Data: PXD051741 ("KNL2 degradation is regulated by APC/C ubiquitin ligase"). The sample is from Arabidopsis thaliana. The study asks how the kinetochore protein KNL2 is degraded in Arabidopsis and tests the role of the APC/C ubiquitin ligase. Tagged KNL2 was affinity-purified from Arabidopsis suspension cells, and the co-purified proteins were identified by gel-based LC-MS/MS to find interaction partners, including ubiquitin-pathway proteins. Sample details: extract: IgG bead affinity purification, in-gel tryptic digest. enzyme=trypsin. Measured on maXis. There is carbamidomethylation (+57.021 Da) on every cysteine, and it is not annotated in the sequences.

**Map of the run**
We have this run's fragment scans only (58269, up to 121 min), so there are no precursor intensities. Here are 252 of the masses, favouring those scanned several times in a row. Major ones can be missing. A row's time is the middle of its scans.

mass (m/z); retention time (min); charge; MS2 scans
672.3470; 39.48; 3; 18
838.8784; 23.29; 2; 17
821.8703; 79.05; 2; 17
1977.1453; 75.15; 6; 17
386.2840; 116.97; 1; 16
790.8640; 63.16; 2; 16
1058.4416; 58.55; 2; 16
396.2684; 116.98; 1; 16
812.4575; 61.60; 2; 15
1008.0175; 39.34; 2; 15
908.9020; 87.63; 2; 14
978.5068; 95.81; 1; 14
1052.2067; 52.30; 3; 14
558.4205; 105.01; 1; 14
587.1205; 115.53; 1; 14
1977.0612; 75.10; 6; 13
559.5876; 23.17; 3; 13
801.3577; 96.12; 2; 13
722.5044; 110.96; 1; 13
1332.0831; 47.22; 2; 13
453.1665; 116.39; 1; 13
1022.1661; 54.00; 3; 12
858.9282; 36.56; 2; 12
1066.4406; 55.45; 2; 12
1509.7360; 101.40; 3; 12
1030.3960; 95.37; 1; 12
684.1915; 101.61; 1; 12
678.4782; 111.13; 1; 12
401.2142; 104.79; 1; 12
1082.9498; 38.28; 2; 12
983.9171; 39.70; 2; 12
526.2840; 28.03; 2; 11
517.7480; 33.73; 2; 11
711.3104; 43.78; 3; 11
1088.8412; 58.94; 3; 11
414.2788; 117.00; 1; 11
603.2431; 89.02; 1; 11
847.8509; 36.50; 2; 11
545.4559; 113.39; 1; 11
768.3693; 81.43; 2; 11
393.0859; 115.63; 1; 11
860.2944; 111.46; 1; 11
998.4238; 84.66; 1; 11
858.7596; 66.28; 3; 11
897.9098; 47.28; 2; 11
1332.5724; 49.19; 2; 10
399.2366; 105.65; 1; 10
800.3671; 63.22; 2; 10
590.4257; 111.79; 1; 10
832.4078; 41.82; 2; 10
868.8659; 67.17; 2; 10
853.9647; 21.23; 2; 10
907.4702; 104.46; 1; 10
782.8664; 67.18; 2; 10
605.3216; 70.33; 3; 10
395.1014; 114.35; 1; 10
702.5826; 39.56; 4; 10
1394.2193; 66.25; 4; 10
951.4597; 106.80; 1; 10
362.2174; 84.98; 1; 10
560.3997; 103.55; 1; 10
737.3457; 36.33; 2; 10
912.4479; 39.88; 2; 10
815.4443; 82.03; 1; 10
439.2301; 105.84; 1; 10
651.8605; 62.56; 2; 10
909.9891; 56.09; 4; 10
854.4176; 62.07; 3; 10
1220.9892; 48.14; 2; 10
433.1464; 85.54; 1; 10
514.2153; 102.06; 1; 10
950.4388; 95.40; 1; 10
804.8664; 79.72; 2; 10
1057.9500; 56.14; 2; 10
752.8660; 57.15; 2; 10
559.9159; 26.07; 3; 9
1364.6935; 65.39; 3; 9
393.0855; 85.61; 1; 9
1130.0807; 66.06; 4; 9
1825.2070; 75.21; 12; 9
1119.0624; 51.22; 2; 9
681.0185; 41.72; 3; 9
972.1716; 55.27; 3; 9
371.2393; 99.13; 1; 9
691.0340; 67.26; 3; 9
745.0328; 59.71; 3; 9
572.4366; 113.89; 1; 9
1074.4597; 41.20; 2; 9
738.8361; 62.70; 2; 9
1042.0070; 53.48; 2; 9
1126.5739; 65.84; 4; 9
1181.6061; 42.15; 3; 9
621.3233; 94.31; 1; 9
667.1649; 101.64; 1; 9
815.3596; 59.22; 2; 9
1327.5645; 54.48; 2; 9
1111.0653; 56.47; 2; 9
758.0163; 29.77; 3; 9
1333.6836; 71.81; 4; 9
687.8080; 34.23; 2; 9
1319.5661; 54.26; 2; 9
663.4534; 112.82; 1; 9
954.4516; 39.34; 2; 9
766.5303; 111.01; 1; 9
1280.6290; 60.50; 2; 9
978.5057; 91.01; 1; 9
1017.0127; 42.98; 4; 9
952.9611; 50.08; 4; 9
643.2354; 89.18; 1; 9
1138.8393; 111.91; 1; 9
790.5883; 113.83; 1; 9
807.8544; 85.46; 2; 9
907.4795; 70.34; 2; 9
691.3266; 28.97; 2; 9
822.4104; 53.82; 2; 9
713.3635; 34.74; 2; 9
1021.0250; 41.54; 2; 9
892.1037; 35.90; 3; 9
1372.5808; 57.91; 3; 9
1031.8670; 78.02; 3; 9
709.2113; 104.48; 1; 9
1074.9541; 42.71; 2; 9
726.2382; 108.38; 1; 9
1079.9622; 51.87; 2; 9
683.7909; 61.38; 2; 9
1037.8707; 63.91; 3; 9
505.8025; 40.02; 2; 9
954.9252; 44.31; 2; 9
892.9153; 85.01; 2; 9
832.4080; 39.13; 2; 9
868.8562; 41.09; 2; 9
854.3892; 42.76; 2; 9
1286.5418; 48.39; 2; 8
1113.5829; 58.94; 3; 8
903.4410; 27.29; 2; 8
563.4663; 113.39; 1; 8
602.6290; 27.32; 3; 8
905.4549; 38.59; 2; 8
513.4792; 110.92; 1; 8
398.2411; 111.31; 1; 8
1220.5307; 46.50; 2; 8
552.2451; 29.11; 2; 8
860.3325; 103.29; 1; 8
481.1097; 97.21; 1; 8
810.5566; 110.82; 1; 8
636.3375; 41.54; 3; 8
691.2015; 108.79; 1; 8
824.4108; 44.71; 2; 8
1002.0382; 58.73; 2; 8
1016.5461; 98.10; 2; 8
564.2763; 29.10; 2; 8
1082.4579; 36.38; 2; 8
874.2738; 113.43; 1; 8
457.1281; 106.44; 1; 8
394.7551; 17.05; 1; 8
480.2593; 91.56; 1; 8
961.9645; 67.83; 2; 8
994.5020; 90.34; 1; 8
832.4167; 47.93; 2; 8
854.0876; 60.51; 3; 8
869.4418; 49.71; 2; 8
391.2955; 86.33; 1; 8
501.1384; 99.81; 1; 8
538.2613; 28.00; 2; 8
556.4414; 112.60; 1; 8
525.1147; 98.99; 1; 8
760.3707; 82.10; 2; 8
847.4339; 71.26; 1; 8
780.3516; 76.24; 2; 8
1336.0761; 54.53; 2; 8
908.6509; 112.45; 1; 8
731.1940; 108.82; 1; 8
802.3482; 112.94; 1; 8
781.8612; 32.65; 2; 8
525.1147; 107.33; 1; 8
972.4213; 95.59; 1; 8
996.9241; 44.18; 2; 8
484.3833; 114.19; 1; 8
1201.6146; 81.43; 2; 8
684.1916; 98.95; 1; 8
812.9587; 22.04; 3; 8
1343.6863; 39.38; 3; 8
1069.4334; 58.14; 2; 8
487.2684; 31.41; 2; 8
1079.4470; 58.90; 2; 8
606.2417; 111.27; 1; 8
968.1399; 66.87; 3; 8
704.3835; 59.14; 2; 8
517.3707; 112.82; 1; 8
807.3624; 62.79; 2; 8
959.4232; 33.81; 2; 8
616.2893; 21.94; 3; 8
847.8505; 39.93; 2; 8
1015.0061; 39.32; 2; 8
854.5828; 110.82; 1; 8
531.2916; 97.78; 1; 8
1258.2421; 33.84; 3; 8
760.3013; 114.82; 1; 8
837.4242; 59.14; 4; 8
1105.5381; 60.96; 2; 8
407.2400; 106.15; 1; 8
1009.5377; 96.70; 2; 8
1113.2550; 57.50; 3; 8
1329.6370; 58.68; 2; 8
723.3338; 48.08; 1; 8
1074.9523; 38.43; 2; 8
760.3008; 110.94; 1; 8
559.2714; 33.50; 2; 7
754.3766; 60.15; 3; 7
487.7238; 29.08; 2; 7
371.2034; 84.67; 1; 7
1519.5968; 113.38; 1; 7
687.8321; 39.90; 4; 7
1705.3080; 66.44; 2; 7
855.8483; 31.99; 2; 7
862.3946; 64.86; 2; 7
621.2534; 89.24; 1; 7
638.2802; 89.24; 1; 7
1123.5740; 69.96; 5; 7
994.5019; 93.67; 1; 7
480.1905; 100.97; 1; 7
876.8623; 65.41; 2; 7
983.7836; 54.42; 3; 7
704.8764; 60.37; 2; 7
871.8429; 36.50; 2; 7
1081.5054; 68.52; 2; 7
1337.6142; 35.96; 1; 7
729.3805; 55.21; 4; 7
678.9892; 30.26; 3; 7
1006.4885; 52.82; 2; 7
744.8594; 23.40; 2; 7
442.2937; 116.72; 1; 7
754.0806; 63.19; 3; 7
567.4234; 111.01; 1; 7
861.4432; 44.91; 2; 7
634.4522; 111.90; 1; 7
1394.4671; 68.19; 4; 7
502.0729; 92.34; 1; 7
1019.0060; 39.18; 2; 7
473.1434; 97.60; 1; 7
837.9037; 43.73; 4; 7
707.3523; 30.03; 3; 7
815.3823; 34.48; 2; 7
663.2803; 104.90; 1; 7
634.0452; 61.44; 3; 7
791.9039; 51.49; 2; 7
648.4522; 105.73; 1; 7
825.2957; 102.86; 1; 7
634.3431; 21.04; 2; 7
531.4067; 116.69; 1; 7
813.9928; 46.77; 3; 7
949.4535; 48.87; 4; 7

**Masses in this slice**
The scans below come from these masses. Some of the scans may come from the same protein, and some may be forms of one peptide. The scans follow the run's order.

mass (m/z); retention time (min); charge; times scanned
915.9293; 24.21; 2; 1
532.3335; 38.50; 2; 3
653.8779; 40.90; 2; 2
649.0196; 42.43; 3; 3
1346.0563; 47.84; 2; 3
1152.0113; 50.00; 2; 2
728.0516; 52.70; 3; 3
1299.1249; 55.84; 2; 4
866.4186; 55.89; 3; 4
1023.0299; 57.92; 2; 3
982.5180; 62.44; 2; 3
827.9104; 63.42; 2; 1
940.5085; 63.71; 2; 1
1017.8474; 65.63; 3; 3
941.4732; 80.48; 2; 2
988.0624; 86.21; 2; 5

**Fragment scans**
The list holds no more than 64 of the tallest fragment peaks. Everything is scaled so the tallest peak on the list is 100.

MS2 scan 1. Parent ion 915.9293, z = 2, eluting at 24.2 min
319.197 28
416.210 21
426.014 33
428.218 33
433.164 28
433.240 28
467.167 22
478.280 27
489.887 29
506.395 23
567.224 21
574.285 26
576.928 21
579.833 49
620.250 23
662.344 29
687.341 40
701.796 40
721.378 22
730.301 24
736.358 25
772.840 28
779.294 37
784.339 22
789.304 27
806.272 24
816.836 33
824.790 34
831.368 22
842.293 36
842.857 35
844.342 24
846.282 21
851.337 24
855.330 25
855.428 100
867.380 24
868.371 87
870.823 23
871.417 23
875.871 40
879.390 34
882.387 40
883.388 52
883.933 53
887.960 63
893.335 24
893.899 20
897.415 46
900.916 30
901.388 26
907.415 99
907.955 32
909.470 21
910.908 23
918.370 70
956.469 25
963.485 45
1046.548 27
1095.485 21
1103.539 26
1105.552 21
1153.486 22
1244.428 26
Suggested sequence: GLGLHEEVQPSM[Oxidation]DSSTK, probable
Fragment matches: b5 = 478.280, b11^2+ = 574.285, b7 = 736.358, b16^2+ = 842.857, y8-NH3 = 851.337, y8 = 868.371, p-CH4SO^2+ = 883.933, p-NH3^2+ = 907.415, b9 = 963.485, y10 = 1095.485

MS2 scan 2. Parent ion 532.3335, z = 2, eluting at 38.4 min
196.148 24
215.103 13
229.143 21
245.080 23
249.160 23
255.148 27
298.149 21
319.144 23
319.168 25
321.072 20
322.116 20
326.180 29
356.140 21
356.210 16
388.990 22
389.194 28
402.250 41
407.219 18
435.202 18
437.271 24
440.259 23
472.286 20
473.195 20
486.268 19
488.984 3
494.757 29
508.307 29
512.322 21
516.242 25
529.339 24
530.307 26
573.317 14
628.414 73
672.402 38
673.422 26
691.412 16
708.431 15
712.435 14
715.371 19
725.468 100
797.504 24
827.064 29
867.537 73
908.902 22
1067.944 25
Suggested sequence: VPAAPVQLIR, likely
Fragment matches: y4-NH3 = 512.322, y4 = 529.339, y5 = 628.414, y6-NH3 = 708.431, y6 = 725.468, y8 = 867.537

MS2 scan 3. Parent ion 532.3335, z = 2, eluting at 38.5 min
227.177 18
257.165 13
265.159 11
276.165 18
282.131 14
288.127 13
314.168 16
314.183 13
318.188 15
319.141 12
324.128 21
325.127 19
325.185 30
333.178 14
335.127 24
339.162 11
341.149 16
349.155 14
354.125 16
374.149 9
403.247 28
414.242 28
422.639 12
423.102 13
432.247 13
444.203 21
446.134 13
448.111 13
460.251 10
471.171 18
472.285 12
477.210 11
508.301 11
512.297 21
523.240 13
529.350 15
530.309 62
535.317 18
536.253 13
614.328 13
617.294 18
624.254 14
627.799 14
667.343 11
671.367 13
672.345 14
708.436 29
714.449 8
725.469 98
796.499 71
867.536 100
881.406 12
Suggested sequence: VPAAPVQLIR, likely
Fragment matches: int(PVQ) = 325.185, y4 = 529.350, b6 = 535.317, y6-NH3 = 708.436, y6 = 725.469, y7 = 796.499, y8 = 867.536

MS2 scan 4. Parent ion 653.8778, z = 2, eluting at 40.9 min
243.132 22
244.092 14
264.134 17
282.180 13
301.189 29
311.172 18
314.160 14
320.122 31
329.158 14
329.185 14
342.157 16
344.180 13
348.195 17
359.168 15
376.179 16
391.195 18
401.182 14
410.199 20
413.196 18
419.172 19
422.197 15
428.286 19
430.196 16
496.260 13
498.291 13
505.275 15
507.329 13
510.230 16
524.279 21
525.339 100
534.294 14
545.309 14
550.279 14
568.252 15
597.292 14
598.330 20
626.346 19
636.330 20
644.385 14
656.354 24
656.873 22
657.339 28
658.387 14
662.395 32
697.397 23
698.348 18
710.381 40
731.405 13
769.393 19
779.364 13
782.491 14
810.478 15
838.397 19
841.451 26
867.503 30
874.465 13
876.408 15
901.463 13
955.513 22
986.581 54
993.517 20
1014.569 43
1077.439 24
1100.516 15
Suggested sequence: FGDVILHPPLAK, probable
Fragment matches: b3 = 320.122, b4-H2O = 401.182, y4 = 428.286, y5 = 525.339, b10^2+ = 545.309, y6 = 662.395

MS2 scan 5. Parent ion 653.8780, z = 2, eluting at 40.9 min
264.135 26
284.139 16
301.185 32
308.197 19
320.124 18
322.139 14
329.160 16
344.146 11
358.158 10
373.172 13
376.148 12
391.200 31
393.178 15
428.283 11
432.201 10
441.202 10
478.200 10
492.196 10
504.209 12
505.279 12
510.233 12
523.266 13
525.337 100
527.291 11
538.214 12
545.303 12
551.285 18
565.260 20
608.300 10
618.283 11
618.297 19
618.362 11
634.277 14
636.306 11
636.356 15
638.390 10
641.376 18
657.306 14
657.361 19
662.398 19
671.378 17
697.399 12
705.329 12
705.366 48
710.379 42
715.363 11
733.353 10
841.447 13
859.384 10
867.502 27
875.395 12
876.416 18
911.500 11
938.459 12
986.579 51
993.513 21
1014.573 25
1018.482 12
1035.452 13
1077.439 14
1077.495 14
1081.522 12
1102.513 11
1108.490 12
The same precursor as scan 4 and at about the same time. The peaks in common include scan 4's b3, b10^2+, y4, y5 and y6.
Suggested sequence: FGDVILHPPLAK, probable
Fragment matches: b3 = 320.124, y4 = 428.283, y5 = 525.337, b10^2+ = 545.303, y6 = 662.398

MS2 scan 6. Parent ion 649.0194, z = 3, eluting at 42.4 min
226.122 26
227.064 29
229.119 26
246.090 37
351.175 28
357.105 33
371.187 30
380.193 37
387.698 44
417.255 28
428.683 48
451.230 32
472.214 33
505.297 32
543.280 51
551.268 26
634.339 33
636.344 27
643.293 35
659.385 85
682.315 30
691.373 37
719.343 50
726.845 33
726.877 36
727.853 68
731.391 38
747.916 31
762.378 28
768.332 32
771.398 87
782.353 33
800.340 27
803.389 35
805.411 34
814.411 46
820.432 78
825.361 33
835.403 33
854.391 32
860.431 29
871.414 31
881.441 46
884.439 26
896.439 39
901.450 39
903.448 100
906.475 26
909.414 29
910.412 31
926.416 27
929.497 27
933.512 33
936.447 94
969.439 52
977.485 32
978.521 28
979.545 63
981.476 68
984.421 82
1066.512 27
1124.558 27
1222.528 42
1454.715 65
Suggested sequence: ELHALANALLQHETLSGK, probable
Fragment matches: b4^2+ = 226.122, b3 = 380.193, b4 = 451.230, y5 = 505.297, y6 = 634.339, y13^2+ = 691.373, b7-H2O = 731.391, y14^2+ = 747.916, y7 = 771.398, b8 = 820.432, y8-H2O = 881.441, b9 = 933.512

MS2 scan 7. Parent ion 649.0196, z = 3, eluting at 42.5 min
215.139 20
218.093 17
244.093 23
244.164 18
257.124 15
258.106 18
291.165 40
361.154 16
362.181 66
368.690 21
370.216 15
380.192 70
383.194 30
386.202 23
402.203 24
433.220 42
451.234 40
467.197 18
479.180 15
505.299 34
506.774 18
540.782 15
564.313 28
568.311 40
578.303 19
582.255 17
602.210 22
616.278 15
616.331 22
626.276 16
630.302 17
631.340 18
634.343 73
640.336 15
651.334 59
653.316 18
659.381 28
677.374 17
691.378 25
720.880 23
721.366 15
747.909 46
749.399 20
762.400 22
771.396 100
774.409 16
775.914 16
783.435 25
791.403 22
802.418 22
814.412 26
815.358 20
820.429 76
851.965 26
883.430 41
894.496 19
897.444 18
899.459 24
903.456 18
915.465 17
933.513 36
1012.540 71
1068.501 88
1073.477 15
The same precursor as scan 6 and at about the same time. The peaks in common include that scan's b4, b8, b9, y5, y6, y7, y13^2+ and y14^2+.
Suggested sequence: ELHALANALLQHETLSGK, confident
Fragment matches: a2 = 215.139, int(ANA) = 257.124, y3 = 291.165, b3-H2O = 362.181, b3 = 380.192, y7^2+ = 386.202, b8-NH3^2+ = 402.203, b4-H2O = 433.220, b4 = 451.234, y5 = 505.299, y9^2+ = 506.774, b5 = 564.313, y16^3+ = 568.311, y6-H2O = 616.331, y6 = 634.343, y13^2+ = 691.378, b13^2+ = 720.880, y14^2+ = 747.909, b7 = 749.399, b14-H2O^2+ = 762.400, y7 = 771.396, y15^2+ = 783.435, b8-H2O = 802.418, b8 = 820.429, y16^2+ = 851.965, y8 = 899.459, b9 = 933.513, y9 = 1012.540

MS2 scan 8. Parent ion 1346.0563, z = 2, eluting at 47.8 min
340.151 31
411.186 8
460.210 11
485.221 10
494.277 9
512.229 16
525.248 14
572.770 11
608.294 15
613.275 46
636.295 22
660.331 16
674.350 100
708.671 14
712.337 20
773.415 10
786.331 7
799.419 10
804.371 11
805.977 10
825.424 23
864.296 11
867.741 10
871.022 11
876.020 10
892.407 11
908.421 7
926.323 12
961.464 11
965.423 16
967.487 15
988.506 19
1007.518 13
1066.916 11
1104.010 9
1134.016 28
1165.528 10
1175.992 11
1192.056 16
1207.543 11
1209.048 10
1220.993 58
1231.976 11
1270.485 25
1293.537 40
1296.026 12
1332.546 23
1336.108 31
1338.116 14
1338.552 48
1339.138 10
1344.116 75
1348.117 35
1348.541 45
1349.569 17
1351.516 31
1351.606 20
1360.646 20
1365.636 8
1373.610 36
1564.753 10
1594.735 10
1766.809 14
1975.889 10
Suggested sequence: none found

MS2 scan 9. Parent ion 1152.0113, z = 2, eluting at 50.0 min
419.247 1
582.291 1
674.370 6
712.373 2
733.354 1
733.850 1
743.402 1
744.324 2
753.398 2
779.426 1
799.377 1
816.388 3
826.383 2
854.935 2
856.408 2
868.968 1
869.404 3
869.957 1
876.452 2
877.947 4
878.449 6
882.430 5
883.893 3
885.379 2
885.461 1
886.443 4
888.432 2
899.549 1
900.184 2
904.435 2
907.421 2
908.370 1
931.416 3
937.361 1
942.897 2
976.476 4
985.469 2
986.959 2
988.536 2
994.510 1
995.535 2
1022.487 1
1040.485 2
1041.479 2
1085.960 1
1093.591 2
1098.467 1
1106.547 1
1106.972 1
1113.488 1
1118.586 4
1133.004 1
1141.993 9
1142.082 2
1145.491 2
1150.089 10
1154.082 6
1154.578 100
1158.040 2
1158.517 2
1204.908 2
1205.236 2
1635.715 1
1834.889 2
Suggested sequence: FASLYSFDSGNEQIDDNAGPR, likely
Fragment matches: b5 = 582.291, y7 = 744.324, b7 = 816.388, b8 = 931.416, y17^2+ = 942.897, y9 = 985.469

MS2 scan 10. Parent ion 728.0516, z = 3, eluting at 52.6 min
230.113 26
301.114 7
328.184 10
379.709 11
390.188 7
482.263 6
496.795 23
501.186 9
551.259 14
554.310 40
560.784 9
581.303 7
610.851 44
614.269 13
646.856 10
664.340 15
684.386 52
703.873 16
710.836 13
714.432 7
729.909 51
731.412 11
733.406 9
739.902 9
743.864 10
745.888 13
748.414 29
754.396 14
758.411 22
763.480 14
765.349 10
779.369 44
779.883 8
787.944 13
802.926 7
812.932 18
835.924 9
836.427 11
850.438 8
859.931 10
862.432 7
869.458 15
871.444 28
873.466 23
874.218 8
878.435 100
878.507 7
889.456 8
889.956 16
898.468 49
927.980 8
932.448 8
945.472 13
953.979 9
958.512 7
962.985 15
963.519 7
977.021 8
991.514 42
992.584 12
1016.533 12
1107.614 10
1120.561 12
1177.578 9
Suggested sequence: DIVLALATNRPGDLDSAVADR, probable
Fragment matches: b3 = 328.184, y14^2+ = 743.864, y15^2+ = 779.369, y16^2+ = 835.924, y16^2+ M+1 = 836.427, y17-H2O^2+ = 862.432, y17^2+ = 871.444, y18^2+ = 927.980

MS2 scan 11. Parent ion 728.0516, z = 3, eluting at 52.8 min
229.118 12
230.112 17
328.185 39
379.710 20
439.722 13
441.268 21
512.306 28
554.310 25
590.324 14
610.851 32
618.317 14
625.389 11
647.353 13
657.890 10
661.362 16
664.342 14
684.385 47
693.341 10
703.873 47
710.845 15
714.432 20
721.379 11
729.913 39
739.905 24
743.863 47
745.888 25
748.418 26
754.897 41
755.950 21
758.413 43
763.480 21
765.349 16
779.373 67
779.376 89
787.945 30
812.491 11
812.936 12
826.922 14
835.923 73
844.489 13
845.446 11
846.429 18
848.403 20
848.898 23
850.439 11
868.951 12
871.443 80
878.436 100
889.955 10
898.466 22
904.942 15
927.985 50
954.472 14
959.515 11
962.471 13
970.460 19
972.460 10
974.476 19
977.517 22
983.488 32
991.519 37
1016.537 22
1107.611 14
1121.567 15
Same precursor as scan 10 and at about the same time. Shared peaks include that scan's b3, y14^2+, y15^2+, y16^2+, y17^2+ and y18^2+.
Suggested sequence: DIVLALATNRPGDLDSAVADR, probable
Fragment matches: b2 = 229.118, b3 = 328.185, b4 = 441.268, b5 = 512.306, y6 = 618.317, b6 = 625.389, y13^2+ = 693.341, y14^2+ = 743.863, y15^2+ = 779.376, y16-H2O^2+ = 826.922, y16^2+ = 835.923, y8 = 846.429, y17^2+ = 871.443, y18^2+ = 927.985, y19^2+ = 977.517

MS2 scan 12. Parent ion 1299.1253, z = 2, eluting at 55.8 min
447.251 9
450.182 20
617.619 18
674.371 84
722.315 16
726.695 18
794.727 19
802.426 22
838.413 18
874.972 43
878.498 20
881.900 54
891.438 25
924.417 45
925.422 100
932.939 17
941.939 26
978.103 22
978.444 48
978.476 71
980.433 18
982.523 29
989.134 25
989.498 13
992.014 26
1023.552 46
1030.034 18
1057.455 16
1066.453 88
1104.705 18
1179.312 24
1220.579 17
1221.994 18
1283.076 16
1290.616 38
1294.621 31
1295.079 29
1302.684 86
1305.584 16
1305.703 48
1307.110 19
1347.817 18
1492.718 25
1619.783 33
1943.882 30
Suggested sequence: VAEELIFGESEVTSGASSDLEQATK, possible
Fragment matches: y4 = 447.251, b7 = 802.426, y8 = 891.438, y9 = 978.476, p-NH3^2+ = 1290.616, y13 = 1294.621, b16 = 1619.783

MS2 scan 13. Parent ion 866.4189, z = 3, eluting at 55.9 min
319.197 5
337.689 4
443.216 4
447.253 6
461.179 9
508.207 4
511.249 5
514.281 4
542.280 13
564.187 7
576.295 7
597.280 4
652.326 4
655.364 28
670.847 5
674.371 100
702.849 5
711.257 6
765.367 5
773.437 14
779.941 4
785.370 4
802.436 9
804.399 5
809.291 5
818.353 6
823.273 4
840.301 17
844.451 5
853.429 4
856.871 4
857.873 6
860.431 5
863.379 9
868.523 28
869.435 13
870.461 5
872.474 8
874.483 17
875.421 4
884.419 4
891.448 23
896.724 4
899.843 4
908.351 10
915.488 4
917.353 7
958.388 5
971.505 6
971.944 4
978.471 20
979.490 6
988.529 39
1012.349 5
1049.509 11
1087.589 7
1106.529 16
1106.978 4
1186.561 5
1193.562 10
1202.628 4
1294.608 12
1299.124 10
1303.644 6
Suggested sequence: VAEELIFGESEVTSGASSDLEQATK, confident
Fragment matches: y3 = 319.197, y4 = 447.253, b5 = 542.280, y5 = 576.295, y12^2+ = 597.280, b6 = 655.364, b7 = 802.436, y7 = 804.399, y8 = 891.448, y19^2+ = 971.944, y9 = 978.471, y10 = 1049.509, y11 = 1106.529, b11-H2O = 1186.561, y12 = 1193.562, y13 = 1294.608, p^2+ = 1299.124, b12 = 1303.644

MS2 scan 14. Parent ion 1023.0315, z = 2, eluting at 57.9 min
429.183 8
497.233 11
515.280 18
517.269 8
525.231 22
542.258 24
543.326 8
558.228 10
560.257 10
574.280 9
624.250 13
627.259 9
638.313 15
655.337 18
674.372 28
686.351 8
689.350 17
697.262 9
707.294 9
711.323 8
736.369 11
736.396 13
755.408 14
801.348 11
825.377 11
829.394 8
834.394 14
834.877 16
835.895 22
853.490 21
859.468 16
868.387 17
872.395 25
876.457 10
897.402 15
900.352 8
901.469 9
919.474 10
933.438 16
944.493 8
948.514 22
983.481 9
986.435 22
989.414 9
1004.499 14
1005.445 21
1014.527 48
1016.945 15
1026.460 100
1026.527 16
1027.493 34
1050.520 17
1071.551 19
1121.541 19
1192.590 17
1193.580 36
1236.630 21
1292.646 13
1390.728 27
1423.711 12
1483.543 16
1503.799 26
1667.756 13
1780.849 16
Suggested sequence: QNEGIIVVAATNFPESLDK, probable
Fragment matches: b5-NH3 = 525.231, b5 = 542.258, y5-NH3 = 574.280, b6-NH3 = 638.313, b6 = 655.337, b7-H2O = 736.396, b8 = 853.490, p-NH3^2+ = 1014.527, y9 = 1050.520, y10 = 1121.541, y11 = 1192.590, y13 = 1390.728, y14 = 1503.799

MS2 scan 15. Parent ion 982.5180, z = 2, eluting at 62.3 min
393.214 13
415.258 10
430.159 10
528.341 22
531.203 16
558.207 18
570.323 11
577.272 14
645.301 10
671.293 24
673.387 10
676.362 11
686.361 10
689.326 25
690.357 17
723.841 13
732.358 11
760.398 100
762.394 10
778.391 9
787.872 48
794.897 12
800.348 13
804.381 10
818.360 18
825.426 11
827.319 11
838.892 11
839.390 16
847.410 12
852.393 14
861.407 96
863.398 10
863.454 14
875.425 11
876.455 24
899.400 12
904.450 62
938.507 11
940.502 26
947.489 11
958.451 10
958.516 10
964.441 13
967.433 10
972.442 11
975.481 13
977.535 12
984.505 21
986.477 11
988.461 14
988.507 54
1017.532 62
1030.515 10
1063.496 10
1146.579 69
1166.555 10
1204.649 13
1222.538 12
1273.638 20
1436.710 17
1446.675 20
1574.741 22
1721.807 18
Suggested sequence: LLSTLYADVIDPPEVYR, probable
Fragment matches: b4 = 415.258, b5 = 528.341, b6-H2O = 673.387, y6 = 760.398, y7 = 875.425, b9-H2O = 958.516, y8 = 988.507, b11 = 1204.649, y11 = 1273.638, y12 = 1436.710

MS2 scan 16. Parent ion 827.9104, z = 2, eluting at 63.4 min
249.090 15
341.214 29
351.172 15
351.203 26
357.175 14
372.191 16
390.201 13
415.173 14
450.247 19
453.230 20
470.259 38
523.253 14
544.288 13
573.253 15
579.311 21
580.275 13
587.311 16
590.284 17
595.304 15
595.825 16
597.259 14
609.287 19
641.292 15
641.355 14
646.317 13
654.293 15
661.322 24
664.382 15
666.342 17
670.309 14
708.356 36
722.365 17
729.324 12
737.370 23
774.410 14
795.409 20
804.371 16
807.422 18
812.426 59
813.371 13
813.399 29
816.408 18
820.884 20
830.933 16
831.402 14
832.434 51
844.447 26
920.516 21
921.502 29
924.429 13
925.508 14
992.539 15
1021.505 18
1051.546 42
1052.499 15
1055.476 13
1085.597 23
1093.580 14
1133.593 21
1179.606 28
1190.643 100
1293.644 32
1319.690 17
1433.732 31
Suggested sequence: M[Oxidation]TLNQMLVELDGFK, confident
Fragment matches: b2 = 249.090, y3 = 351.203, y5 = 579.311, y6 = 708.356, y7 = 807.422, y8 = 920.516, y9 = 1051.546, y10 = 1179.606, y11 = 1293.644

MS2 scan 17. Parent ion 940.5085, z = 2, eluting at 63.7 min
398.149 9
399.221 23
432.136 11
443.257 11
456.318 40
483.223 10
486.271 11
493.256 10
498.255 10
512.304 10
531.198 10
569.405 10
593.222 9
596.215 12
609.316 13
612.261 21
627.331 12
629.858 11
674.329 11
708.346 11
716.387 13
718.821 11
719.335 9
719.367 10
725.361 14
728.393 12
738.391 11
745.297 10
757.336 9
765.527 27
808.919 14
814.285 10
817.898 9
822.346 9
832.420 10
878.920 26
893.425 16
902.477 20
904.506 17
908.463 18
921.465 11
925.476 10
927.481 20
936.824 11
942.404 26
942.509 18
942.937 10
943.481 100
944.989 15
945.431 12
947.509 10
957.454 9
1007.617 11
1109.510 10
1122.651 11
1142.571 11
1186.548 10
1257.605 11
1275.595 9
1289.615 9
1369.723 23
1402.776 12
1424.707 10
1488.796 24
Suggested sequence: GEIVLDMDGANPVLPVLK, probable
Fragment matches: b4 = 399.221, y4 = 456.318, b5 = 512.304, y5 = 569.405, b6-H2O = 609.316, b6 = 627.331, y7 = 765.527, y10 = 1007.617, y11 = 1122.651, b14 = 1424.707

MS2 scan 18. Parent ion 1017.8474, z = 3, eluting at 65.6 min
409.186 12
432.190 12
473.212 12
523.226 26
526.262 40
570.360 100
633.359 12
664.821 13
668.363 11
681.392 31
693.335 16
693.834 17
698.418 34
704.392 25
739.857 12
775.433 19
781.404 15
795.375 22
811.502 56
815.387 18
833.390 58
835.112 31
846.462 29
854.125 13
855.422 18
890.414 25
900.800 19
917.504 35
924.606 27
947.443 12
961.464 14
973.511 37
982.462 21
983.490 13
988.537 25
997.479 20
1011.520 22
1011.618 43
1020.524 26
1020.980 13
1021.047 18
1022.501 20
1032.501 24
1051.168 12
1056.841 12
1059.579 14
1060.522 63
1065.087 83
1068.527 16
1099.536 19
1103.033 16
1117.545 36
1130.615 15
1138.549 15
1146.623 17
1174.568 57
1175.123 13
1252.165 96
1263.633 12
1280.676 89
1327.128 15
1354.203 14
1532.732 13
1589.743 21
Suggested sequence: QSNPVPPSTPSSASSAAAAAAAAAAAAAAAATAATK, probable
Fragment matches: b4-H2O = 409.186, b5 = 526.262, y7 = 633.359, y8 = 704.392, y9 = 775.433, y10 = 846.462, y11 = 917.504, y12 = 988.537, y13 = 1059.579, y14 = 1130.615, y31^2+ = 1263.633

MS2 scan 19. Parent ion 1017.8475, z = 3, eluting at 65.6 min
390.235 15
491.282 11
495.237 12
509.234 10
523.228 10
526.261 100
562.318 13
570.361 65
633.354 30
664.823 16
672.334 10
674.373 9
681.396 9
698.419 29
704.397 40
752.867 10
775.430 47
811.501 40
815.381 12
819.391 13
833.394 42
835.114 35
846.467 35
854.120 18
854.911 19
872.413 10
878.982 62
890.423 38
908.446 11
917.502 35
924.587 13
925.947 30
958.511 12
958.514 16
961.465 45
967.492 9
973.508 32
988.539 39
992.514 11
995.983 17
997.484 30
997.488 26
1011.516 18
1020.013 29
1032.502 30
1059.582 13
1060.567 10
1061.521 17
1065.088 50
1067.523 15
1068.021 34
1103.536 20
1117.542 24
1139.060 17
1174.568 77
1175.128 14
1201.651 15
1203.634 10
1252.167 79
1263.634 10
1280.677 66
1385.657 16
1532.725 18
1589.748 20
The same precursor as scan 18 and at about the same time. The peaks in common include that scan's y7, y8, y9, y10, y11, y12, y13 and y31^2+.
Suggested sequence: QSNPVPPSTPSSASSAAAAAAAAAAAAAAAATAATK, probable
Fragment matches: y4 = 390.235, y5 = 491.282, b5-NH3 = 509.234, b5 = 526.261, y6 = 562.318, y7 = 633.354, y8 = 704.397, y9 = 775.430, y10 = 846.467, b9 = 908.446, y11 = 917.502, y12 = 988.539, y13 = 1059.582, y15 = 1201.651, y31^2+ = 1263.634

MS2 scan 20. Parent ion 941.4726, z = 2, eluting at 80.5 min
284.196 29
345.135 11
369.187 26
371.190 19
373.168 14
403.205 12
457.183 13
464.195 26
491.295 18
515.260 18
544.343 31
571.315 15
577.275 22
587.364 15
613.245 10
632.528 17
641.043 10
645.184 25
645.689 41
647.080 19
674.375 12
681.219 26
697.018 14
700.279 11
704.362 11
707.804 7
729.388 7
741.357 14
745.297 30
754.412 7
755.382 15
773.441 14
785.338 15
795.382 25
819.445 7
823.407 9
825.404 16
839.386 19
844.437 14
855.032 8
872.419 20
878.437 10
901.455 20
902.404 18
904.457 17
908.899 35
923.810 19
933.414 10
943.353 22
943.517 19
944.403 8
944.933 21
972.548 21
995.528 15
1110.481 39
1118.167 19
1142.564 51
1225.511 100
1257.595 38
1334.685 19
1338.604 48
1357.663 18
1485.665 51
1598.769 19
Suggested sequence: GLLLFIDEADAFLCER, confident
Fragment matches: b3 = 284.196, y3 = 464.195, b5 = 544.343, y4 = 577.275, y6 = 795.382, y15-NH3^2+ = 904.457, b9 = 972.548, y9 = 1110.481, y10 = 1225.511, y11 = 1338.604, y12 = 1485.665, y13 = 1598.769

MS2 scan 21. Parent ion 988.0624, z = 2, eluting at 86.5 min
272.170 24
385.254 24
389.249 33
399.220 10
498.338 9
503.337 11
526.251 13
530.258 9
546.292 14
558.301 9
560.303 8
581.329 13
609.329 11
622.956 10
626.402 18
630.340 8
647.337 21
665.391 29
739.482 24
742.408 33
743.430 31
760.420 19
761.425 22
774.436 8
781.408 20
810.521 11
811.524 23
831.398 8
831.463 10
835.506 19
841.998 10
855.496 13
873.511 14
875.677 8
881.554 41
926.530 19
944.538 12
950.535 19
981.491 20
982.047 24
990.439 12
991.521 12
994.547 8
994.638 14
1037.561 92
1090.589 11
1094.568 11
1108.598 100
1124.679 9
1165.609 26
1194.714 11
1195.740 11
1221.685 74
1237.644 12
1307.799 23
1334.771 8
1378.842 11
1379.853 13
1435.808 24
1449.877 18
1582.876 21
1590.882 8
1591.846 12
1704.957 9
Suggested sequence: LIVAVGGVTALAAGIYTTRE, unlikely
Fragment matches: y16-NH3^2+ = 781.408, b9 = 810.521, b10 = 881.554, y9 = 981.491, b11 = 994.638, y10 = 1094.568, y11 = 1165.609

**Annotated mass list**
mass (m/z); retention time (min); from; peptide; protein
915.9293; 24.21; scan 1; GLGLHEEVQPSM[Oxidation]DSSTK; FTSH4
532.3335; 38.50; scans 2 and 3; VPAAPVQLIR (uncertain); hypothetical protein (A0A7G2FCI0), if the peptide is right
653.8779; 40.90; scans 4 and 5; FGDVILHPPLAK; hypothetical protein (A0A7G2ELM8)
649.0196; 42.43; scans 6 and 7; ELHALANALLQHETLSGK; FTSH4
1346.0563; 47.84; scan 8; no label; -
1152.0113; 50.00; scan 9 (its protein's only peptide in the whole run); FASLYSFDSGNEQIDDNAGPR (uncertain); Protein kinase superfamily protein (F4KIL1), if the peptide is right (rests on one peptide)
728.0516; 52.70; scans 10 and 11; DIVLALATNRPGDLDSAVADR; hypothetical protein (A0A7G2ELM8)
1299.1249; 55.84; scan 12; VAEELIFGESEVTSGASSDLEQATK (uncertain); FTSH4, if the peptide is right
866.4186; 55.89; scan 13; VAEELIFGESEVTSGASSDLEQATK; FTSH4
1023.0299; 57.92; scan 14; QNEGIIVVAATNFPESLDK; FTSH4
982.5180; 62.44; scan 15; LLSTLYADVIDPPEVYR; MRF2
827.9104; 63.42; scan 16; M[Oxidation]TLNQMLVELDGFK; FTSH4
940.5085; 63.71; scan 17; GEIVLDMDGANPVLPVLK; hypothetical protein (A0A7G2FCI0)
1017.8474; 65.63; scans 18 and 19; QSNPVPPSTPSSASSAAAAAAAAAAAAAAAATAATK; a variant or close relative of FTSH4
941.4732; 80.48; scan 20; GLLLFIDEADAFLCER; hypothetical protein (A0A7G2ELM8)
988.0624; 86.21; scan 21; LIVAVGGVTALAAGIYTTRE (only a guess); hypothetical protein (A0A7G2ELM8), if the peptide is right

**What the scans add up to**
- Scans 1, 6, 7, 13, 14, 16, 18 and 19: 6 peptides of ATP-dependent zinc metalloprotease FTSH 4, mitochondrial (FTSH4, O80983) or of its close relatives. Scan 12 may belong here too.
- Scans 4, 5, 10, 11 and 20: 3 peptides of hypothetical protein (AT9943_LOCUS9955, A0A7G2ELM8). These scans cover residues 1570-1581, 1660-1675 and 1701-1721 of its 1842 residues. Scan 21 may belong here too.